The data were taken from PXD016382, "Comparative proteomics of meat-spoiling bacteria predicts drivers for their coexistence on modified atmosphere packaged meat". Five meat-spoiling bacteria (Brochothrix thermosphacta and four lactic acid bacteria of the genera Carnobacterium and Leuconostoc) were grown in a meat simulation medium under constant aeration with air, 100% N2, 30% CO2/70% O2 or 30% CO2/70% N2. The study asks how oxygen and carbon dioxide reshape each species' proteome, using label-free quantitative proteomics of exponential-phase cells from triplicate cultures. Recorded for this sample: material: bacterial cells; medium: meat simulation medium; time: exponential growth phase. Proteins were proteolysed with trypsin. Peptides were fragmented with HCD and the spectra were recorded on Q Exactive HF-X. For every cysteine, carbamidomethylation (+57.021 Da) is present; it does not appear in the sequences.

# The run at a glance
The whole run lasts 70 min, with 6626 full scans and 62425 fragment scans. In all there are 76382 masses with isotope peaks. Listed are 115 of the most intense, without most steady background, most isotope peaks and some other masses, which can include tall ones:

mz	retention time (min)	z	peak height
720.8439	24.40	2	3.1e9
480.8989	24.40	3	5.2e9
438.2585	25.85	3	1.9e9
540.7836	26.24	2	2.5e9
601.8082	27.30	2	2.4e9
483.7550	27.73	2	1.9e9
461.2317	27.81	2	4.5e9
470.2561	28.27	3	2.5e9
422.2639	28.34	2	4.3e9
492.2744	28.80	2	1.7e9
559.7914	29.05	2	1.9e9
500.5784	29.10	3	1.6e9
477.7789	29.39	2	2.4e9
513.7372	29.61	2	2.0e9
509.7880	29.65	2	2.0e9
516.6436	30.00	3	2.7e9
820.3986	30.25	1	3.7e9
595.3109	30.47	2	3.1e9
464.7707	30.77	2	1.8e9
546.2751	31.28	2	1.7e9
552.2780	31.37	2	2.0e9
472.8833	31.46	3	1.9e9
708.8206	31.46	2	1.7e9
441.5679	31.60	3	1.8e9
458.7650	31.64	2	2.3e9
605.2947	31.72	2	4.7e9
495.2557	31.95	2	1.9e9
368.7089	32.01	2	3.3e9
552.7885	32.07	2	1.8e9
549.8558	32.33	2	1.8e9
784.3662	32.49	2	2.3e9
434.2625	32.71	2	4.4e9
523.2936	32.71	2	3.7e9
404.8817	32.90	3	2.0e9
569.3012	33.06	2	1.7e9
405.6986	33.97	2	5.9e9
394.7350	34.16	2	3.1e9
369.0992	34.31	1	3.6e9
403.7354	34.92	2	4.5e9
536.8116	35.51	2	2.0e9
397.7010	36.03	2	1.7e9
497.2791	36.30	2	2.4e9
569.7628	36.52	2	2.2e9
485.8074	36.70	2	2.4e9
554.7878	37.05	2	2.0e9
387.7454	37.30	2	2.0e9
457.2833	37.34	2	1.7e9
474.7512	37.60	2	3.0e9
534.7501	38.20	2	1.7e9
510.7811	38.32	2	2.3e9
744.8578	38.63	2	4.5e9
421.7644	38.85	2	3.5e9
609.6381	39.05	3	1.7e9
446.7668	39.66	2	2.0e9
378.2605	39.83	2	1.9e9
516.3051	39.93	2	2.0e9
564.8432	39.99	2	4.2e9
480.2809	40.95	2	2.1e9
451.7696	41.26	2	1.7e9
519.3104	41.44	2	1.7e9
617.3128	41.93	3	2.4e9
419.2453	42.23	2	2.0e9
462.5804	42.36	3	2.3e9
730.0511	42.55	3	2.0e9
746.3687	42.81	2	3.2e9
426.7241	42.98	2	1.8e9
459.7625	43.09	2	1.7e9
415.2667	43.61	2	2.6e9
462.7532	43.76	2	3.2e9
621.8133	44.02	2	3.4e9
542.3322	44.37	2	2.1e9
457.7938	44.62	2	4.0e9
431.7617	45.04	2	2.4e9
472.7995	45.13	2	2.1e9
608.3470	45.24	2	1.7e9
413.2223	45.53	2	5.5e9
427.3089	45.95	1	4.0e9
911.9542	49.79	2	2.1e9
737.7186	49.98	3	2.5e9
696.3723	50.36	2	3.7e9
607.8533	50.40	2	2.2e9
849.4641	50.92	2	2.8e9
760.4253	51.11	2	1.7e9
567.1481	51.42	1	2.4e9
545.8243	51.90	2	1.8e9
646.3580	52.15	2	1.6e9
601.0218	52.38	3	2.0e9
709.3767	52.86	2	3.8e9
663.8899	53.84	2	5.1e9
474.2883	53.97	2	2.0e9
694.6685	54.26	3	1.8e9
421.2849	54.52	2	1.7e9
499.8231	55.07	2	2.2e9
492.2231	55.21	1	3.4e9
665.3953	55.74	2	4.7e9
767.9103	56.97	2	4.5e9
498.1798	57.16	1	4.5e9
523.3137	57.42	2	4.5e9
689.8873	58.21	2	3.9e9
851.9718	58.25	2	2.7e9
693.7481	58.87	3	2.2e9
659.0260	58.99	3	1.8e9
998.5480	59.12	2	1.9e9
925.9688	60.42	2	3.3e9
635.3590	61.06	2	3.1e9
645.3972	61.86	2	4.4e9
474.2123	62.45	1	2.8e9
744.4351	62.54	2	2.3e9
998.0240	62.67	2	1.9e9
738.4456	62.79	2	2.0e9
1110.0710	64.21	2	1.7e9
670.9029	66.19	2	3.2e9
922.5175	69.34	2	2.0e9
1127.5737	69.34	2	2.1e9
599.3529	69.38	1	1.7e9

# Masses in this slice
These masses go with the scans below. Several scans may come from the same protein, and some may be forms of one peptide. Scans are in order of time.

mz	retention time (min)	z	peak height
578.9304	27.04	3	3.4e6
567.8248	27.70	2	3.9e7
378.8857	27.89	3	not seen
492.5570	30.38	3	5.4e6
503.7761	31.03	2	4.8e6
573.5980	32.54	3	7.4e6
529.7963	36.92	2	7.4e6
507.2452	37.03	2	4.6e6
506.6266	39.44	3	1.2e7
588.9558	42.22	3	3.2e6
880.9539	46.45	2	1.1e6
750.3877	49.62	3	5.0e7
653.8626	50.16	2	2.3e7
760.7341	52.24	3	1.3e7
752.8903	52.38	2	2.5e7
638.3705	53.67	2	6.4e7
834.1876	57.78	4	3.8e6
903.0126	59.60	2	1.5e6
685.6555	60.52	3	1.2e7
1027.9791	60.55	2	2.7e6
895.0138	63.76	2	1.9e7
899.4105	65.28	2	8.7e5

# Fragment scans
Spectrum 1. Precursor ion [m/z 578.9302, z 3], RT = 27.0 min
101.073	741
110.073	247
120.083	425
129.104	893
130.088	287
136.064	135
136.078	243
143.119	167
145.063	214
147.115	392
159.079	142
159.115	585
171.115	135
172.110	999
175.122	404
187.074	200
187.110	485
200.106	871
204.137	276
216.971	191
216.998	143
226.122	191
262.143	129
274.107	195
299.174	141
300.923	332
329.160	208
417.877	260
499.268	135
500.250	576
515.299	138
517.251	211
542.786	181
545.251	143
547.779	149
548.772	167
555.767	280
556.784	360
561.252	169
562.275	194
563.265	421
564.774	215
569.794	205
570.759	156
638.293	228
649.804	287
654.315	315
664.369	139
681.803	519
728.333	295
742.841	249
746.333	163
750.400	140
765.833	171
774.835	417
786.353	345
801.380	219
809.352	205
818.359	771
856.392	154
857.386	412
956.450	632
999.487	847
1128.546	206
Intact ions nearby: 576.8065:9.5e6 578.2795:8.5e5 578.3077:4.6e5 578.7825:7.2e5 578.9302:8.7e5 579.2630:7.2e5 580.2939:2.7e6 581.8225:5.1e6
Rank 1: VSGESM[Oxidation]EPTFHNNNR
Confidence: 0.99
Fragment assignments:
  999.487 y8
  818.359 y14 2+
  159.115 a2
  500.250 y8 2+
  681.803 y11 2+
  187.110 b2
  120.083 imm. F
  774.835 y13 2+
  175.122 y1
  786.353 y14-CH4SO 2+
  654.315 y5
  649.804 y11-CH4SO 2+
  555.767 y9-H2O 2+
  742.841 y13-CH4SO 2+
  110.073 imm. H
  638.293 y10 2+
  801.380 y6
  564.774 y9 2+
  517.251 y4
  1128.546 y9
  809.352 y14-H2O 2+
  274.107 int SGE
  226.122 b3-H2O
  765.833 y13-H2O 2+
  746.333 y12 2+

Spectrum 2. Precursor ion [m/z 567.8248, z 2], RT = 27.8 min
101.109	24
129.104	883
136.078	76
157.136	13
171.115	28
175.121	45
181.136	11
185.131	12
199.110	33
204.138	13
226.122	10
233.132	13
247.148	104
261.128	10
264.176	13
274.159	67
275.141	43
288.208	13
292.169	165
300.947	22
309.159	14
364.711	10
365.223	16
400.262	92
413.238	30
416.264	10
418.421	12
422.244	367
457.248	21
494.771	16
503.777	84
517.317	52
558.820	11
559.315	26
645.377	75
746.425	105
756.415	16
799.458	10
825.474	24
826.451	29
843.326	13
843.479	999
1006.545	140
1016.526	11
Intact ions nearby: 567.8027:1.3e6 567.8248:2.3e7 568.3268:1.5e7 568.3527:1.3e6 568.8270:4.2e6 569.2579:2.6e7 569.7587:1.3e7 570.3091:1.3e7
Rank 1: KYPTQTQLR
Confidence: 0.99
Fragment assignments:
  843.479 y7
  422.244 y7 2+
  292.169 b2
  1006.545 y8
  746.425 y6
  503.777 y8 2+
  136.078 imm. Y
  645.377 y5
  274.159 b2-H2O
  517.317 y4
  175.121 y1
  275.141 b2-NH3
  199.110 int PT
  413.238 y7-H2O 2+
  826.451 y7-NH3
  171.115 int PT-CO
  559.315 precursor-NH3 2+
  101.109 a1
  825.474 y7-H2O
  494.771 y8-H2O 2+
  233.132 int YP-CO
  264.176 a2
  288.208 y2
  558.820 precursor-H2O 2+
  416.264 y3
  261.128 int YP
  364.711 y6-H2O 2+

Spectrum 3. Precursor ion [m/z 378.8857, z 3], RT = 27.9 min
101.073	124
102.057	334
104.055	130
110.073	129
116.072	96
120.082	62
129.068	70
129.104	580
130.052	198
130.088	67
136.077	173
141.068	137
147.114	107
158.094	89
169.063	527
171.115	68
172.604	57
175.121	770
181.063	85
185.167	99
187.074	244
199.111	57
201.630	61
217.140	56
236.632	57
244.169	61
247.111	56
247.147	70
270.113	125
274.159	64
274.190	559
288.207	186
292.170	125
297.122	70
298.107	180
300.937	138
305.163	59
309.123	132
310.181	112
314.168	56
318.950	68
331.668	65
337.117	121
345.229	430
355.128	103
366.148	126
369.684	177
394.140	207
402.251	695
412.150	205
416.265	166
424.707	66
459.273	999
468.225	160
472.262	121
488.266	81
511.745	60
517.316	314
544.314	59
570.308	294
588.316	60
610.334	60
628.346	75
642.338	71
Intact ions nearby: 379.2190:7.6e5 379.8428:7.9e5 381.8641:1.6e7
The same neutral mass as scan 2, at another charge and at about the same time. Shared peaks include that scan's b2, y1, y2, y3 and y4.
Rank 1: KYPTQTQLR
Confidence: 0.99
Fragment assignments:
  175.121 y1
  517.316 y4
  288.207 y2
  136.077 imm. Y
  416.265 y3
  292.170 b2
  101.073 imm. Q
  472.262 b4-H2O
  158.094 y1-NH3
  628.346 y5-NH3
  274.159 b2-H2O
  236.632 b4-H2O 2+

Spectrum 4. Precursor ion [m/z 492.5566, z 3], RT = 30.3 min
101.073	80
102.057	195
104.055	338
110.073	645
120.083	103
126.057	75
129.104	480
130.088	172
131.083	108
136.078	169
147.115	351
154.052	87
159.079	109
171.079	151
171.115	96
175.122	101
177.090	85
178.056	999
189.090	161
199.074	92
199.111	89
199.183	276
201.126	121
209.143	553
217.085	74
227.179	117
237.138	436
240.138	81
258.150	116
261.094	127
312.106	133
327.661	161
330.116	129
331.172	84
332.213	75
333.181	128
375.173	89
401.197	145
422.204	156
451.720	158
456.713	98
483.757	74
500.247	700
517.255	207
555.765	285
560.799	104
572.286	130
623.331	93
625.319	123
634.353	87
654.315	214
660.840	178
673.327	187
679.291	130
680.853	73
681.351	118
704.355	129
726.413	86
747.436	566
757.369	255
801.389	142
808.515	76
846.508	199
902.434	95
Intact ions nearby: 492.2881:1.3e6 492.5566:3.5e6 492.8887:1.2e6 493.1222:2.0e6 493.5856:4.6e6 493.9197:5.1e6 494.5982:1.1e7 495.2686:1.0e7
Against scan 1, the neutral mass is about 259.12 Da lighter. Recurring here: scan 1's y1, y4, y5, y6 and y8 2+.
Rank 1: ESMEPTFHNNNR
Confidence: 0.99
Fragment assignments:
  500.247 y8 2+
  110.073 imm. H
  104.055 imm. M
  555.765 y9-H2O 2+
  654.315 y5
  517.255 y4
  102.057 a1
  189.090 a2
  327.661 y5 2+
  451.720 y7 2+
  401.197 y6 2+
  801.389 y6
  330.116 b3-H2O
  120.083 imm. F
  175.122 y1
  902.434 y7
  199.074 b2-H2O
  217.085 b2

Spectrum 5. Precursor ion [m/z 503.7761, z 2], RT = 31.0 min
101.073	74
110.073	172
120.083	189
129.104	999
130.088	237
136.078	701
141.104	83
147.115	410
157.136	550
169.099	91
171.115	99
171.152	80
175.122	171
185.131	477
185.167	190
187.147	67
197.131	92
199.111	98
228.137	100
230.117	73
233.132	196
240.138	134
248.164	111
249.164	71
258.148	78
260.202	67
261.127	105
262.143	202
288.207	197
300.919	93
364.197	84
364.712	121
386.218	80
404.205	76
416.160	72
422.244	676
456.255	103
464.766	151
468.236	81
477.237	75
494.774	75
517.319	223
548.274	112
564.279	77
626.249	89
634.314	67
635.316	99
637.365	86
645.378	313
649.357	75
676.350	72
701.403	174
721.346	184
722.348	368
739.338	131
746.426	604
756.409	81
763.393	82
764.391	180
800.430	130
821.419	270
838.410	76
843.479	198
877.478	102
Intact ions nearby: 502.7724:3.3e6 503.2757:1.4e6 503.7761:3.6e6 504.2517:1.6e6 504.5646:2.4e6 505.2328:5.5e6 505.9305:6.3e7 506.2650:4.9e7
Relative to scan 2, this peptide measures about 128.10 Da lighter. Recurring here: that scan's y1, y2, y4, y5, y6, y7 and y7 2+.
Rank 1: YPTQTQLR
Confidence: 0.95
Fragment assignments:
  136.078 imm. Y
  422.244 y7 2+
  746.426 y6
  645.378 y5
  517.319 y4
  843.479 y7
  288.207 y2
  233.132 a2
  175.122 y1
  364.712 y6-H2O 2+
  261.127 b2
  494.774 precursor-H2O 2+
  101.073 imm. Q

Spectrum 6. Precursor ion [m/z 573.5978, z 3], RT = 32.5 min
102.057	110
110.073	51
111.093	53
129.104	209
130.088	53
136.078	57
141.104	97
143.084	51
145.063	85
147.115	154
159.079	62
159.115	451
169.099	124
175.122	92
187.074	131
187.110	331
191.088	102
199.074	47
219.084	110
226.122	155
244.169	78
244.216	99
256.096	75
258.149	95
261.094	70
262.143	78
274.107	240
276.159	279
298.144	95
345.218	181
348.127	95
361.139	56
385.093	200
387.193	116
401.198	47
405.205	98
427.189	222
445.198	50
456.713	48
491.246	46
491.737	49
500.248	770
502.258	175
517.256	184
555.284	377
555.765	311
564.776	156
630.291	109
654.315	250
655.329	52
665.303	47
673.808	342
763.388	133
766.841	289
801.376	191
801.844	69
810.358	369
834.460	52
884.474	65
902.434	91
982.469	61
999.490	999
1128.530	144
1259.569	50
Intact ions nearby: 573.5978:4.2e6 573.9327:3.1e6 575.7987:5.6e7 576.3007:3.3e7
Compared with scan 1, this peptide measures about 16.00 Da lighter. The peaks in common include that scan's b2, y1, y4, y5, y8, y8 2+, y9 and y9 2+. Shifted by that mass, divided by the ion's charge: that scan's y10 2+ to 630.291, y11 2+ to 673.808, y13 2+ to 766.841, y14 2+ to 810.358.
Rank 1: VSGESMEPTFHNNNR
Confidence: 0.99
Fragment assignments:
  999.490 y8
  500.248 y8 2+
  159.115 a2
  810.358 y14 2+
  673.808 y11 2+
  187.110 b2
  555.765 y9-H2O 2+
  766.841 y13 2+
  654.315 y5
  274.107 int SGE
  517.256 y4
  564.776 y9 2+
  226.122 b3-H2O
  1128.530 y9
  187.074 int GE
  169.099 b2-H2O
  219.084 int SM
  102.057 imm. E
  630.291 y10 2+
  191.088 int SM-CO
  348.127 int ESM
  175.122 y1
  902.434 y7
  145.063 int SG
  256.096 int SGE-H2O
  261.094 int ME
  801.844 y14-NH3 2+
  159.079 int GE-CO
  982.469 y8-NH3
  361.139 int SGES
  110.073 imm. H
  1259.569 y10
  491.737 y8-NH3 2+
  401.198 y6 2+
  491.246 y8-H2O 2+

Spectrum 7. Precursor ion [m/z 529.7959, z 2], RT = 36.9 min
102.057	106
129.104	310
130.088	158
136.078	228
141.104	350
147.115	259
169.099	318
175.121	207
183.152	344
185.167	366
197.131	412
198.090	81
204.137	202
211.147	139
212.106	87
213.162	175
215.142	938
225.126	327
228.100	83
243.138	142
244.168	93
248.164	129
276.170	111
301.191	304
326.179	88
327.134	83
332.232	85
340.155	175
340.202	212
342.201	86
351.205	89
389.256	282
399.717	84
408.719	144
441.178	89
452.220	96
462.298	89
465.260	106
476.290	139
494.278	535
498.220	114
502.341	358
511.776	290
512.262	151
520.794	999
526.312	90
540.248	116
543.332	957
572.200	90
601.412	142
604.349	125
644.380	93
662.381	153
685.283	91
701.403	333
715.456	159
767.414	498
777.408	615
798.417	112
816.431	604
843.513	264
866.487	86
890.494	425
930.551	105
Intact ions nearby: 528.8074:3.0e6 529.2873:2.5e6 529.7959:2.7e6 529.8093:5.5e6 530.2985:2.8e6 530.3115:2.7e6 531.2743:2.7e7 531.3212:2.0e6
Rank 1: APIDAETITK
Confidence: 0.99
Fragment assignments:
  520.794 precursor-H2O 2+
  777.408 y7
  494.278 y9 2+
  890.494 y8
  141.104 a2
  169.099 b2
  129.104 y1-H2O
  147.115 y1
  130.088 y1-NH3
  662.381 y6
  248.164 y2
  102.057 imm. E
  462.298 y4

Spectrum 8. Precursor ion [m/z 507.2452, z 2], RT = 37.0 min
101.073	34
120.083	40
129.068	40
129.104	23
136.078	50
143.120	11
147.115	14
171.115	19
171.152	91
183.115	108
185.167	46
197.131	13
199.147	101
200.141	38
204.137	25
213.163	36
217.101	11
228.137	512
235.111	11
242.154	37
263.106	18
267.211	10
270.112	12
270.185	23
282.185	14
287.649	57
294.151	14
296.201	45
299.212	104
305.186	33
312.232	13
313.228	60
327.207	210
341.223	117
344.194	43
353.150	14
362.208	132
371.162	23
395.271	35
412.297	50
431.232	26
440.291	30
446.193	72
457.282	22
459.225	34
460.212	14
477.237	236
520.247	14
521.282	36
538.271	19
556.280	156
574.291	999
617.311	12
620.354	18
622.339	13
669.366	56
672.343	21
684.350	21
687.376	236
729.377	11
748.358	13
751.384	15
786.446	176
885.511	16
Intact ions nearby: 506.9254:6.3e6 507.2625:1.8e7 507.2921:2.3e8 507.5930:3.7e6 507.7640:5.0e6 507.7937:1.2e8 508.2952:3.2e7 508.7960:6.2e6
Rank 1: FDEATFQR
Confidence: 0.90
Fragment assignments:
  120.083 imm. F
  263.106 b2
  751.384 y6
  622.339 y5
  235.111 a2

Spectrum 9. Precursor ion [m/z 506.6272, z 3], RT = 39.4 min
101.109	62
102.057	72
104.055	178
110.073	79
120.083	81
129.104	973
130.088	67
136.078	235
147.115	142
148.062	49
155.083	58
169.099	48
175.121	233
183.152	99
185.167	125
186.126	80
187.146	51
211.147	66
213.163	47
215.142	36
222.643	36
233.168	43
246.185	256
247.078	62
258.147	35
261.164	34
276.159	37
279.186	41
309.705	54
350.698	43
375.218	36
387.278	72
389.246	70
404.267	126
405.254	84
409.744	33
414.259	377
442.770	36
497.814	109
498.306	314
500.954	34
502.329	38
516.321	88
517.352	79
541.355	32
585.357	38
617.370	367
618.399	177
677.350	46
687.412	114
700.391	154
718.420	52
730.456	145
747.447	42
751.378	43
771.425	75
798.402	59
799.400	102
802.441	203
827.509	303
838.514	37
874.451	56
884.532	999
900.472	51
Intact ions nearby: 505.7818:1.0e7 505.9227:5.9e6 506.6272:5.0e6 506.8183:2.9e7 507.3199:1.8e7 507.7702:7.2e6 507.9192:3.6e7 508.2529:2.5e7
Rank 1: FRAPIDAETITKR
Confidence: 0.99
Fragment assignments:
  175.121 y1
  618.399 y5
  700.391 b6
  404.267 y3
  120.083 imm. F
  517.352 y4
  771.425 b7
  102.057 imm. E
  101.109 imm. K
  309.705 y5 2+
  900.472 b8
  350.698 b6 2+
  747.447 y6
  585.357 b5
  375.218 b3
  500.954 precursor-NH3 3+
  409.744 y7 2+
Likely interfering peptide: KGPLTEVLR (2+, m/z 506.82): b2 186.126, y3 387.278, y4 516.321, y5 617.370, y6 730.456, y7 827.509, b8 838.514, y8 884.532

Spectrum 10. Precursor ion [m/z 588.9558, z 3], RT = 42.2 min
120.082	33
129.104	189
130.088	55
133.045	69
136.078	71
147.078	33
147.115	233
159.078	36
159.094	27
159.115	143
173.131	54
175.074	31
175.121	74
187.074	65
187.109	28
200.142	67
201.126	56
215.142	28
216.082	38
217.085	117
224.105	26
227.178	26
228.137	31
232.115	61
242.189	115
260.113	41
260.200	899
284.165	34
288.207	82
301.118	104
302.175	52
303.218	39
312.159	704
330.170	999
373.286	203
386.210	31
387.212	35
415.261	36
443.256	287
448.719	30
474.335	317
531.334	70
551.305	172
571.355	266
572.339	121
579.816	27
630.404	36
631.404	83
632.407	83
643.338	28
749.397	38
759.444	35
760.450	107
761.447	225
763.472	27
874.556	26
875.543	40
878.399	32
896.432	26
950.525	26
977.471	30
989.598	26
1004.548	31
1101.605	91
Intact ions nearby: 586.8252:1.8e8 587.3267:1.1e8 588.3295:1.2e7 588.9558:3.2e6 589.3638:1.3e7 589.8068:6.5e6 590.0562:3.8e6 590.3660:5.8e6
Rank 1: unknown

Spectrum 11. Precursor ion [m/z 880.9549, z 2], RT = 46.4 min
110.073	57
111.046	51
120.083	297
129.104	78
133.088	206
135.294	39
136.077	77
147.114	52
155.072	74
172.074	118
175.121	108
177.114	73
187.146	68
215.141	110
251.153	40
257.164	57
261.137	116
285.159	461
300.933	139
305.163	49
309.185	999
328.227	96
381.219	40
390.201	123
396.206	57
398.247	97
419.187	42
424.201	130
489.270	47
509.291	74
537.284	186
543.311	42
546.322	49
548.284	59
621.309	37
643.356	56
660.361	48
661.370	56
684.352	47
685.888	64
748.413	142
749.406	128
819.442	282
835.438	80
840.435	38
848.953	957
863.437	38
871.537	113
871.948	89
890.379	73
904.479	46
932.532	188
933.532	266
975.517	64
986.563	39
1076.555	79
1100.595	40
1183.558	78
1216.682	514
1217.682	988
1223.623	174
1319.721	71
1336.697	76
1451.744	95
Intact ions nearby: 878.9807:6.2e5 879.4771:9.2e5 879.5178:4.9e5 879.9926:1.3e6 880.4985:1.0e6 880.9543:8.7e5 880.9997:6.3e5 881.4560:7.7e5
Rank 1: GTQHIFTAGMNLVNEK at M+1
Confidence: 0.85
Fragment assignments:
  120.083 imm. F
  537.284 b5
  1223.623 y11
  424.201 b4
  390.201 y3
  871.948 precursor-NH3 2+
  1076.555 y10
  129.104 y1-H2O
  1336.697 y12
  509.291 a5
  110.073 imm. H
  396.206 a4
  147.114 y1
  489.270 y4
  684.352 b6

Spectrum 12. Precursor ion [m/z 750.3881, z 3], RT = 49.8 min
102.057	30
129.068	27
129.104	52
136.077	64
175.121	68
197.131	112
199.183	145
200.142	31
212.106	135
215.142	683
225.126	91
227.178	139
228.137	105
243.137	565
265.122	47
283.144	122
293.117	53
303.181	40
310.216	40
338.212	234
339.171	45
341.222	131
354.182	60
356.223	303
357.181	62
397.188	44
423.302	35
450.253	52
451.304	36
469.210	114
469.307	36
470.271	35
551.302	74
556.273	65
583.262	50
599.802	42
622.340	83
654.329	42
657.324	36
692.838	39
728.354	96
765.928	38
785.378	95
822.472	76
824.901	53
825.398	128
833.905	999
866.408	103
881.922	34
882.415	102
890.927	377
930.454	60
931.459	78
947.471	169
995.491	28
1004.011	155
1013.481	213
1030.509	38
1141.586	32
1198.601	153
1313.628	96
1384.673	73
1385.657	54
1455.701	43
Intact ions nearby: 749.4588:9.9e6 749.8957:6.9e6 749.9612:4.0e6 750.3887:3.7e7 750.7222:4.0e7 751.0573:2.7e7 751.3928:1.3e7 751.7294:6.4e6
Rank 1: EILLNPNAADGKFDEATFQR
Confidence: 0.99
Fragment assignments:
  833.905 y15 2+
  215.142 a2
  243.137 b2
  890.927 y16 2+
  356.223 b3
  338.212 b3-H2O
  1013.481 y8
  947.471 y17 2+
  1004.011 y18 2+
  1198.601 y10
  199.183 int IL-CO
  227.178 int IL
  212.106 int NP
  341.222 int LLN
  825.398 y15-NH3 2+
  283.144 int PNA
  469.210 int PNAAD
  228.137 int LN
  866.408 y7
  882.415 y16-NH3 2+
  728.354 y13 2+
  1313.628 y11
  785.378 y14 2+
  225.126 b2-H2O
  622.340 y5
  551.302 y4
  1384.673 y12
  175.121 y1
  354.182 int PNAA
  824.901 y15-H2O 2+
  450.253 y3
  397.188 int NPNA
  1455.701 y13
  599.802 y10 2+
  303.181 y2
  692.838 y12 2+
  469.307 b4
  657.324 y11 2+
  881.922 y16-H2O 2+
  1141.586 y9
  200.142 int LN-CO
  102.057 a1
  995.491 y18-NH3 2+

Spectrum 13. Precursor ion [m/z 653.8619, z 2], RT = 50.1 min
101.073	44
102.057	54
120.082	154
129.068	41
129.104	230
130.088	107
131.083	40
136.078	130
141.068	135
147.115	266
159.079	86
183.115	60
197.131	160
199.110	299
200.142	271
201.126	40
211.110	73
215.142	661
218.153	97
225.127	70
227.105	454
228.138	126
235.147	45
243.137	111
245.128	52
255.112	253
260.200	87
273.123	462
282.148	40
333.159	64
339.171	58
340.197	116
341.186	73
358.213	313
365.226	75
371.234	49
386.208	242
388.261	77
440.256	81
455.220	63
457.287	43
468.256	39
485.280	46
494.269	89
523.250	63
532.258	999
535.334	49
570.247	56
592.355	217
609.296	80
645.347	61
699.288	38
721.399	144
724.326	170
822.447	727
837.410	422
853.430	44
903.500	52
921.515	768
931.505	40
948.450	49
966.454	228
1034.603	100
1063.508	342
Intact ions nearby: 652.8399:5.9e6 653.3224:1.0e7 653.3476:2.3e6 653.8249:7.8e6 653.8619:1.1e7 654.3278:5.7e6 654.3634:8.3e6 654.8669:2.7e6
Rank 1: GTNIVTEGFQLK
Confidence: 0.99
Fragment assignments:
  921.515 y8
  822.447 y7
  273.123 b3
  358.213 a4
  147.115 y1
  255.112 b3-H2O
  386.208 b4
  129.104 y1-H2O
  592.355 y5
  120.082 imm. F
  721.399 y6
  141.068 b2-H2O
  130.088 y1-NH3
  1034.603 y9
  260.200 y2
  159.079 b2
  388.261 y3
  333.159 int GFQ
  645.347 precursor-NH3 2+
  102.057 imm. E
  903.500 y8-H2O
  245.128 a3
  535.334 y4
  371.234 y3-NH3
  485.280 b5
  101.073 imm. Q
  457.287 a5
  131.083 a2
  468.256 b5-NH3

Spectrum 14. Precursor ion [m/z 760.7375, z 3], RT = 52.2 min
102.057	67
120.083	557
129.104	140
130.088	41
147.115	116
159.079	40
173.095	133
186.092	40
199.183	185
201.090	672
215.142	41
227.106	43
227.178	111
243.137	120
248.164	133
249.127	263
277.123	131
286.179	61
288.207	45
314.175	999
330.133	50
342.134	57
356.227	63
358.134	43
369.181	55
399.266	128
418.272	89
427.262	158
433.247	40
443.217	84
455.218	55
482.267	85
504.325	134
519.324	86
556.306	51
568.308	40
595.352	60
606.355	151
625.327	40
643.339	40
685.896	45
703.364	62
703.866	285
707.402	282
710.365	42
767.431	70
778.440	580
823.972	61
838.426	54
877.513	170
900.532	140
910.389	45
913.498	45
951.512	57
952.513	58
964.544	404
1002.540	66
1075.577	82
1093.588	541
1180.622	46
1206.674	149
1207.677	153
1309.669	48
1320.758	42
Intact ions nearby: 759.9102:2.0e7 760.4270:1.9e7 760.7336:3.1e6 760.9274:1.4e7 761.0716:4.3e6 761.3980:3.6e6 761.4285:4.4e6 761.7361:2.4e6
Rank 1: FEDNQLYINDKPVAEPFLK
Confidence: 0.90
Fragment assignments:
  120.083 imm. F
  249.127 a2
  129.104 y1-H2O
  900.532 y8
  504.325 y4
  277.123 b2
  147.115 y1
  767.431 y13 2+
  102.057 imm. E
  1002.540 y17 2+
  823.972 y14 2+
  685.896 y12 2+
  130.088 y1-NH3
Likely interfering peptide: AELIESVATSTGLTK (2+, m/z 760.42): b2 201.090, y2 248.164, b3 314.175, y4 418.272, b4 427.262, y5 519.324, b5 556.306, y6 606.355, b6 643.339, y7 707.402, y8 778.440, y9 877.513, y10 964.544, y11 1093.588, y12 1206.674

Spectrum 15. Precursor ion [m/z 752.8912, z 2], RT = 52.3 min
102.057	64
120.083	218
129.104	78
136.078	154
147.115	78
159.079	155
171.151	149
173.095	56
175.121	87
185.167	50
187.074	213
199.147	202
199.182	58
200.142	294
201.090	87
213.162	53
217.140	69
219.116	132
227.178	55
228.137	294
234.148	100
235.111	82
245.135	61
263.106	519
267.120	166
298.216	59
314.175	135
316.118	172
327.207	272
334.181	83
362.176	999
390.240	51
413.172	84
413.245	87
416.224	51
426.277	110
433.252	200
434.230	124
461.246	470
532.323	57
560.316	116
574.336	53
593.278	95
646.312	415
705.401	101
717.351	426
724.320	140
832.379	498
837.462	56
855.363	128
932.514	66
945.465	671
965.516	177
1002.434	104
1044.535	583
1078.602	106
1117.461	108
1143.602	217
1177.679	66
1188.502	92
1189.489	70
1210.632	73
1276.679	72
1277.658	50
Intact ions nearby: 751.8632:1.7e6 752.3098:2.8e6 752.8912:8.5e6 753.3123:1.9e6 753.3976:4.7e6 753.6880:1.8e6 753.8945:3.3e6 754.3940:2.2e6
Rank 1: FDVVVLDAPDAESK
Confidence: 0.99
Fragment assignments:
  362.176 b3
  945.465 y9
  1044.535 y10
  263.106 b2
  832.379 y8
  461.246 b4
  717.351 y7
  646.312 y6
  120.083 imm. F
  1143.602 y11
  187.074 int DA
  199.147 int VV
  433.252 a4
  316.118 int DAE
  159.079 int DA-CO
  171.151 int VV-CO
  314.175 int DVV
  434.230 y4
  560.316 b5
  234.148 y2
  413.245 int DVVV
  201.090 int AE
  413.172 int PDAE
  334.181 a3
  235.111 a2
  129.104 y1-H2O
  147.115 y1
  102.057 imm. E
  298.216 int VVV
  532.323 a5
  173.095 int AE-CO
  213.162 int VL
  416.224 y4-H2O
  185.167 int VL-CO

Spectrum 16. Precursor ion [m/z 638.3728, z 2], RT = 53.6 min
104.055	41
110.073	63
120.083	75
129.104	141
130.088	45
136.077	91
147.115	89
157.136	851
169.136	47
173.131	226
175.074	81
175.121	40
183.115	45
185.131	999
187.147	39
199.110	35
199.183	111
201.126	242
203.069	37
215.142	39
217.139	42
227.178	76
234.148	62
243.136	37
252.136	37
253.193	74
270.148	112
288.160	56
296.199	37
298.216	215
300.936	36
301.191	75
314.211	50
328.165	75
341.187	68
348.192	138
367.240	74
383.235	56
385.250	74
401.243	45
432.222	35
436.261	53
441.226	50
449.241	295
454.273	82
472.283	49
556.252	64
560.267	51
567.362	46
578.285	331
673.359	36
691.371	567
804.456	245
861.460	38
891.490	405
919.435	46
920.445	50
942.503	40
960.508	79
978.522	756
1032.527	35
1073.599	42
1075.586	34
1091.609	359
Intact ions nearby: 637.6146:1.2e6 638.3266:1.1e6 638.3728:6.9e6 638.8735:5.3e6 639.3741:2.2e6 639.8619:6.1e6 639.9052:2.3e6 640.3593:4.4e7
Rank 1: ALLSSILETNSK
Confidence: 0.95
Fragment assignments:
  185.131 b2
  157.136 a2
  978.522 y9
  691.371 y6
  891.490 y8
  1091.609 y10
  578.285 y5
  449.241 y4
  804.456 y7
  201.126 int LS
  173.131 int LS-CO
  298.216 b3
  129.104 y1-H2O
  348.192 y3
  270.148 int LSS-H2O
  199.183 int LL-CO
  147.115 y1
  454.273 b5-H2O
  175.074 int SS
  960.508 y9-H2O
  227.178 int LL
  385.250 b4
  367.240 b4-H2O
  234.148 y2
  288.160 int LSS
  314.211 int LLS
  472.283 b5
  567.362 b6-H2O
  183.115 int LS-H2O
  130.088 y1-NH3
  401.243 int LLSS
  1073.599 y10-H2O
  215.142 int LE-CO
  296.199 int LLS-H2O
  243.136 int LE
  673.359 y6-H2O

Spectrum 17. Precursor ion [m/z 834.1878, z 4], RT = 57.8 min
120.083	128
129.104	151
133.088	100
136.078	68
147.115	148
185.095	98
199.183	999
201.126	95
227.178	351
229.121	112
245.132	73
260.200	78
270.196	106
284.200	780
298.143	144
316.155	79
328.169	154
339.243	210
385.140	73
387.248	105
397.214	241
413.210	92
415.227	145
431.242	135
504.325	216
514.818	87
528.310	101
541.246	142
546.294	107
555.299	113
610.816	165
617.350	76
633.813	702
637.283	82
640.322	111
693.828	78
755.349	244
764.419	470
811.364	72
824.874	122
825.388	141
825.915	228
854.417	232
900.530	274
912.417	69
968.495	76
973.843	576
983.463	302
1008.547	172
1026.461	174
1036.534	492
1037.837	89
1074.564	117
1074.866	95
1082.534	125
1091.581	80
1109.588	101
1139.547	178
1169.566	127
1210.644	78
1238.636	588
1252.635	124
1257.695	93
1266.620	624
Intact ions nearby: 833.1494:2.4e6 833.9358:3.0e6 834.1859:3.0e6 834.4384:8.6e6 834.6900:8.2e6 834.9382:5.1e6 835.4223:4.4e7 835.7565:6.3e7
Compared with scan 14, this peptide measures about 1053.53 Da heavier. The peaks in common include scan 14's y1, y4 and y8.
Rank 1: IIGMPGDDVRFEDNQLYINDKPVAEPFLK
Confidence: 0.90
Fragment assignments:
  199.183 a2
  284.200 b3
  973.843 y25 3+
  1036.534 b10-H2O
  227.178 b2
  900.530 y8
  397.214 int PVAE
  504.325 y4
  129.104 y1-H2O
  147.115 y1
  298.143 int AEP
  120.083 imm. F
  1257.695 y11
  514.818 y9 2+
  260.200 y2
  385.140 int PGDD
  136.078 imm. Y
Likely interfering peptide: DISVILNTSFDSAER (2+, m/z 833.93): b2 229.121, b3 316.155, b4 415.227, b5 528.310, y7 811.364, y8 912.417, y9 1026.461, y10 1139.547, y11 1252.635

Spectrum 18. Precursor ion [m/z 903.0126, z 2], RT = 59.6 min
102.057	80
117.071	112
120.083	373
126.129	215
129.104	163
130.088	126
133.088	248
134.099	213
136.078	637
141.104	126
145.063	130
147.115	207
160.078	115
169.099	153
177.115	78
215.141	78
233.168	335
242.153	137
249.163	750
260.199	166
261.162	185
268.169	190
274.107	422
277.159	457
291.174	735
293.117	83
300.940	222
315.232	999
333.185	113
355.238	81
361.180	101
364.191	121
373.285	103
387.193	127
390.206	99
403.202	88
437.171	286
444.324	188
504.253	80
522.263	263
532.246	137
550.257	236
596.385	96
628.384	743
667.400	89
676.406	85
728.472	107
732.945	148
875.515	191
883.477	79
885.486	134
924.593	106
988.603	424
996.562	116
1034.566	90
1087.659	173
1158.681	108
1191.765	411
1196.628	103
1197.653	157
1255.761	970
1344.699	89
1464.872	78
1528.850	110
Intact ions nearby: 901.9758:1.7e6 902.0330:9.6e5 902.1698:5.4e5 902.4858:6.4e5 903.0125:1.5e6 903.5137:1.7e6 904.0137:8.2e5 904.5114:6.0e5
Rank 1: YLSGEPAVLM[Oxidation]NGIALLK
Confidence: 0.99
Fragment assignments:
  1255.761 y12
  249.163 a2
  628.384 y12 2+
  136.078 imm. Y
  277.159 b2
  988.603 y9
  274.107 int SGE
  1191.765 y12-CH4SO
  522.263 a5
  550.257 b5
  147.115 y1
  875.515 y8
  268.169 int PAV
  444.324 y4
  1087.659 y10
  260.199 y2
  129.104 y1-H2O
  169.099 int PA
  242.153 int GIA
  532.246 b5-H2O
  145.063 int SG
  387.193 int LSGE
  130.088 y1-NH3
  141.104 int PA-CO
  364.191 b3
  1528.850 y15
  728.472 y7
  924.593 y9-CH4SO
  373.285 y3
  596.385 y12-CH4SO 2+
  403.202 b4-H2O
  355.238 int GIAL
  102.057 imm. E

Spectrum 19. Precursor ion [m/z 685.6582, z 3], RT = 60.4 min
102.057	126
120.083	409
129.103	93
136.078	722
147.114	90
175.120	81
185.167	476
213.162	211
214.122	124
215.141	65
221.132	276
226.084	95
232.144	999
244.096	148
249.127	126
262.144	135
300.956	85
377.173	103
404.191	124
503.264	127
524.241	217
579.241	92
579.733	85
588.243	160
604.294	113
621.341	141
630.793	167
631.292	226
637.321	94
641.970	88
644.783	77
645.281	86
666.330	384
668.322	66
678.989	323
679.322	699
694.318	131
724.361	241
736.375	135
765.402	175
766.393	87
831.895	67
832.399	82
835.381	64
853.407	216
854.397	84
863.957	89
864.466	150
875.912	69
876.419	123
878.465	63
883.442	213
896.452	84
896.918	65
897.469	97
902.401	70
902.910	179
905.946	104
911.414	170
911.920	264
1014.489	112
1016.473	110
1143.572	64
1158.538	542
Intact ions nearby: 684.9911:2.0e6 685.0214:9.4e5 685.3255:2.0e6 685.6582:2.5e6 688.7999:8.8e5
Rank 1: EKENLFDYYESIFDDK
Confidence: 0.99
Fragment assignments:
  136.078 imm. Y
  120.083 imm. F
  724.361 y6
  524.241 y4
  853.407 y7
  262.144 y2
  102.057 a1
  876.419 b7
  1016.473 y8
  377.173 y3
  637.321 y5
  129.103 y1-H2O
  147.114 y1

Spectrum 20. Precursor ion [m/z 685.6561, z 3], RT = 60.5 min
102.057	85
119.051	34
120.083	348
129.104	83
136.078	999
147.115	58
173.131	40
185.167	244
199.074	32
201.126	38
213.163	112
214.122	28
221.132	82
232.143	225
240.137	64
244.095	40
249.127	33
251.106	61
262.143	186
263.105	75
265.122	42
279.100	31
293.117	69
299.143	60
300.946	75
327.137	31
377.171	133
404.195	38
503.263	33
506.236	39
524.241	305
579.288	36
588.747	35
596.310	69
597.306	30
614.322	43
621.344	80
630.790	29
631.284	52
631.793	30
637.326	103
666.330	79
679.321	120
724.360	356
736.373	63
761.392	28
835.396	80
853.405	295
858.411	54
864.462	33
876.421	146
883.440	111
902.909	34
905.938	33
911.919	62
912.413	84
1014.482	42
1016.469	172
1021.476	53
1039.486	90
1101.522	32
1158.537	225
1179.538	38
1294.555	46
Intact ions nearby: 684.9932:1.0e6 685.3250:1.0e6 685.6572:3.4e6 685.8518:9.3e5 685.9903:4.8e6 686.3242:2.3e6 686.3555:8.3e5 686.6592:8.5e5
Same precursor as scan 19 and at about the same time. The peaks in common include scan 19's y1, y2, y3, y4, y5, y6, y7 and y8.
Rank 1: EKENLFDYYESIFDDK
Confidence: 0.99
Fragment assignments:
  136.078 imm. Y
  724.360 y6
  120.083 imm. F
  524.241 y4
  853.405 y7
  262.143 y2
  1016.469 y8
  876.421 b7
  377.171 y3
  637.326 y5
  1039.486 b8
  102.057 a1
  129.104 y1-H2O
  835.396 y7-H2O
  263.105 int FD
  293.117 int YE
  596.310 b5-H2O
  240.137 b2-H2O
  251.106 int DY-CO
  299.143 int YY-CO
  147.115 y1
  858.411 b7-H2O
  1021.476 b8-H2O
  1294.555 y10
  614.322 b5
  265.122 int YE-CO
  244.095 int EN
  173.131 int SI-CO
  1179.538 y9
  201.126 int SI
  327.137 int YY
  279.100 int DY
  761.392 b6

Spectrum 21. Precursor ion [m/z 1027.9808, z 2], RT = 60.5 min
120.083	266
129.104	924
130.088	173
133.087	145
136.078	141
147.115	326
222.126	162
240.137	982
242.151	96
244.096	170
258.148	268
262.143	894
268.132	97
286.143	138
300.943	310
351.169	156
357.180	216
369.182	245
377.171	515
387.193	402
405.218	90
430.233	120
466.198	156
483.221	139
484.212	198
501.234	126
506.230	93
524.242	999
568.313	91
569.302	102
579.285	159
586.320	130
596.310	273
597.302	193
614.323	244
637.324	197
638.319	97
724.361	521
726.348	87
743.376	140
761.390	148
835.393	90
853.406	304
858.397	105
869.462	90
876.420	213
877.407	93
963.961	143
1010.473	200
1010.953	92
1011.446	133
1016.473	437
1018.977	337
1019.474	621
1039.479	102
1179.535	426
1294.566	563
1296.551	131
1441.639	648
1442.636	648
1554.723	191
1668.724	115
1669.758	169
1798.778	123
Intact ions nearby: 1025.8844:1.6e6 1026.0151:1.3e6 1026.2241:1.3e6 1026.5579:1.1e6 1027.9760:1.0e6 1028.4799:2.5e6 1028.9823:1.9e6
Same neutral mass as scan 20, in a different charge state and at about the same time. Recurring here: scan 20's y3, y4, y5, y6, y7, y8, y9 and y10.
Rank 1: EKENLFDYYESIFDDK
Confidence: 0.99
Fragment assignments:
  524.242 y4
  240.137 b2-H2O
  129.104 y1-H2O
  262.143 y2
  1442.636 y11 isotope
  1441.639 y11
  1019.474 precursor-NH3 2+
  1294.566 y10
  724.361 y6
  377.171 y3
  1016.473 y8
  1179.535 y9
  387.193 b3
  1018.977 precursor-H2O 2+
  147.115 y1
  853.406 y7
  596.310 b5-H2O
  258.148 b2
  120.083 imm. F
  369.182 b3-H2O
  614.323 b5
  357.180 int ENL
  876.420 b7
  484.212 b4-NH3
  637.324 y5
  1554.723 y12
  130.088 y1-NH3
  244.096 int EN
  761.390 b6
  136.078 imm. Y
  743.376 b6-H2O
  483.221 b4-H2O
  501.234 b4
  1039.479 b8
  506.230 y4-H2O
  835.393 y7-H2O

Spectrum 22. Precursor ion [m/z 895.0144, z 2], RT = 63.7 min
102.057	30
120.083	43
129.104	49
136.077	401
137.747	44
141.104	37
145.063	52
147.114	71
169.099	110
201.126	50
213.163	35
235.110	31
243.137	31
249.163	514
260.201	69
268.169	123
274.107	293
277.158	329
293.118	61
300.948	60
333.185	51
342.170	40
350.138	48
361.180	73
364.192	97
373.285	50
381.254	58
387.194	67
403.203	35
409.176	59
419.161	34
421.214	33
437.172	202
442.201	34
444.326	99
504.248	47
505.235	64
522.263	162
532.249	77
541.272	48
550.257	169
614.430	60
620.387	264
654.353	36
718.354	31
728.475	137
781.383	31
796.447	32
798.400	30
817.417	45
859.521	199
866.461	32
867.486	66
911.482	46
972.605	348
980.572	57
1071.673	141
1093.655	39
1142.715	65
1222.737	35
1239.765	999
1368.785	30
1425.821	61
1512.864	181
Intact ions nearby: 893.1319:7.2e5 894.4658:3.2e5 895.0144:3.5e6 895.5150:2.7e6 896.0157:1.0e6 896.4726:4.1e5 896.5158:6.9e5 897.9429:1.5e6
Against scan 18, the neutral mass is about 16.00 Da lighter. Recurring here: scan 18's b2, b3, b5, y1, y2, y3, y4 and y7. Moved by the same mass, divided by the ion's charge: that scan's y8 to 859.521, y9 to 972.605, y10 to 1071.673, y12 to 1239.765, y12 2+ to 620.387.
Rank 1: YLSGEPAVLMNGIALLK
Confidence: 0.99
Fragment assignments:
  1239.765 y12
  249.163 a2
  136.077 imm. Y
  972.605 y9
  277.158 b2
  274.107 int SGE
  620.387 y12 2+
  859.521 y8
  1512.864 y15
  550.257 b5
  522.263 a5
  1071.673 y10
  728.475 y7
  268.169 int PAV
  169.099 int PA
  444.326 y4
  364.192 b3
  532.249 b5-H2O
  147.114 y1
  260.201 y2
  387.194 int LSGE
  1142.715 y11
  1425.821 y14
  614.430 y6
  381.254 int PAVL
  145.063 int SG
  373.285 y3
  201.126 int LS
  129.104 y1-H2O
  817.417 b8
  141.104 int PA-CO
  213.163 int VL
  403.203 b4-H2O
  1222.737 y12-NH3
  421.214 b4
  718.354 b7
  102.057 imm. E

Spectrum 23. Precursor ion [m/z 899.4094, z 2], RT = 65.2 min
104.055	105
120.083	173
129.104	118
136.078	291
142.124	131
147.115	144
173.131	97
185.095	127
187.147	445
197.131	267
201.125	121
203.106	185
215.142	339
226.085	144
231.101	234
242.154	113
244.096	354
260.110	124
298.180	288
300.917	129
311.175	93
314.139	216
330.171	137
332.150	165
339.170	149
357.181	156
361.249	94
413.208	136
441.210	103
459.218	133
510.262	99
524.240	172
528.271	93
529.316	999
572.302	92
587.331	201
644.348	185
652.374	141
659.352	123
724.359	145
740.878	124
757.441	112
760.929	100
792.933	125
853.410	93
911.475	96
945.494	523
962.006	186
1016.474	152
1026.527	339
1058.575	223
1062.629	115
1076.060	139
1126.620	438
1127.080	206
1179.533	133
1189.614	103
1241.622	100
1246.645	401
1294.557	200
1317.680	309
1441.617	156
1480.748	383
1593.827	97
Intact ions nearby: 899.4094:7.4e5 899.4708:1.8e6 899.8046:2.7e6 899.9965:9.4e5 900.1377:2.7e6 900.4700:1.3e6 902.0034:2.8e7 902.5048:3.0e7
Compared with scan 20, the neutral mass is about 257.14 Da lighter. The peaks in common include that scan's y1, y4, y6, y7, y8, y9 and y10. Moved by the same mass: scan 20's b5 to 357.181 (b3 here).
Rank 1: ENLFDYYESIFDDK
Confidence: 0.99
Fragment assignments:
  244.096 b2
  136.078 imm. Y
  1294.557 y10
  120.083 imm. F
  524.240 y4
  1441.617 y11
  357.181 b3
  1016.474 y8
  339.170 b3-H2O
  724.359 y6
  147.115 y1
  226.085 b2-H2O
  1179.533 y9
  129.104 y1-H2O
  853.410 y7
Likely interfering peptide: LTTETVETDLIYAGMIGMIDPERK (3+, m/z 899.47): b2 215.142, y4 529.316, y5 644.348, y8 945.494, y9 1058.575, y10 1189.614, y11 1246.645, y12 1317.680, y13 1480.748, y14 1593.827

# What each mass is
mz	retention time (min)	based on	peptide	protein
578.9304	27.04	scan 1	VSGESM[Oxidation]EPTFHNNNR	lepB
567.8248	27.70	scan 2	KYPTQTQLR	Pitrilysin family protein (A0AAW9K1V1)
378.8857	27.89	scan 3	KYPTQTQLR	Pitrilysin family protein (A0AAW9K1V1)
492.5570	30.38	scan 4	ESMEPTFHNNNR	lepB
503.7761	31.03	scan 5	YPTQTQLR	Pitrilysin family protein (A0AAW9K1V1)
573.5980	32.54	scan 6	VSGESMEPTFHNNNR	lepB
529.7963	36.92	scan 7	APIDAETITK	Pitrilysin family protein (A0AAW9K1V1)
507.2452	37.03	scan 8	FDEATFQR	Pitrilysin family protein (A0AAW9K1V1)
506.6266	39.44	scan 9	FRAPIDAETITKR	Pitrilysin family protein (A0AAW9K1V1)
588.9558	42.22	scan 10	not assigned	-
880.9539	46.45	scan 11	GTQHIFTAGMNLVNEK at M+1	Pitrilysin family protein (A0AAW9K1V1)
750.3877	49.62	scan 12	EILLNPNAADGKFDEATFQR	Pitrilysin family protein (A0AAW9K1V1)
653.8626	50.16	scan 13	GTNIVTEGFQLK	lepB
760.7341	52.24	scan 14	FEDNQLYINDKPVAEPFLK	lepB
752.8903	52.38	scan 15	FDVVVLDAPDAESK	lepB
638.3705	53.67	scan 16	ALLSSILETNSK	Pitrilysin family protein (A0AAW9K1V1)
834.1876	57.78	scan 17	IIGMPGDDVRFEDNQLYINDKPVAEPFLK	lepB
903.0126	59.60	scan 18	YLSGEPAVLM[Oxidation]NGIALLK	Pitrilysin family protein (A0AAW9K1V1)
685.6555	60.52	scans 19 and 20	EKENLFDYYESIFDDK	Pitrilysin family protein (A0AAW9K1V1)
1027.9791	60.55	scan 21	EKENLFDYYESIFDDK	Pitrilysin family protein (A0AAW9K1V1)
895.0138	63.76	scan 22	YLSGEPAVLMNGIALLK	Pitrilysin family protein (A0AAW9K1V1)
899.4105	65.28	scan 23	ENLFDYYESIFDDK	Pitrilysin family protein (A0AAW9K1V1)

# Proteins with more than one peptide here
- Scans 1, 4, 6, 13, 14, 15 and 17: 6 peptides of Signal peptidase I (lepB, A0AAW9K224). These scans cover residues 31-45, 57-70 and 76-116 of its 165 residues.
- Scans 2, 3, 5, 7, 8, 9, 11, 12, 16, 18, 19, 20, 21, 22 and 23: 11 peptides of Pitrilysin family protein (RAK27_06505, A0AAW9K1V1). These scans cover residues 28-61 and 80-148 of its 418 residues.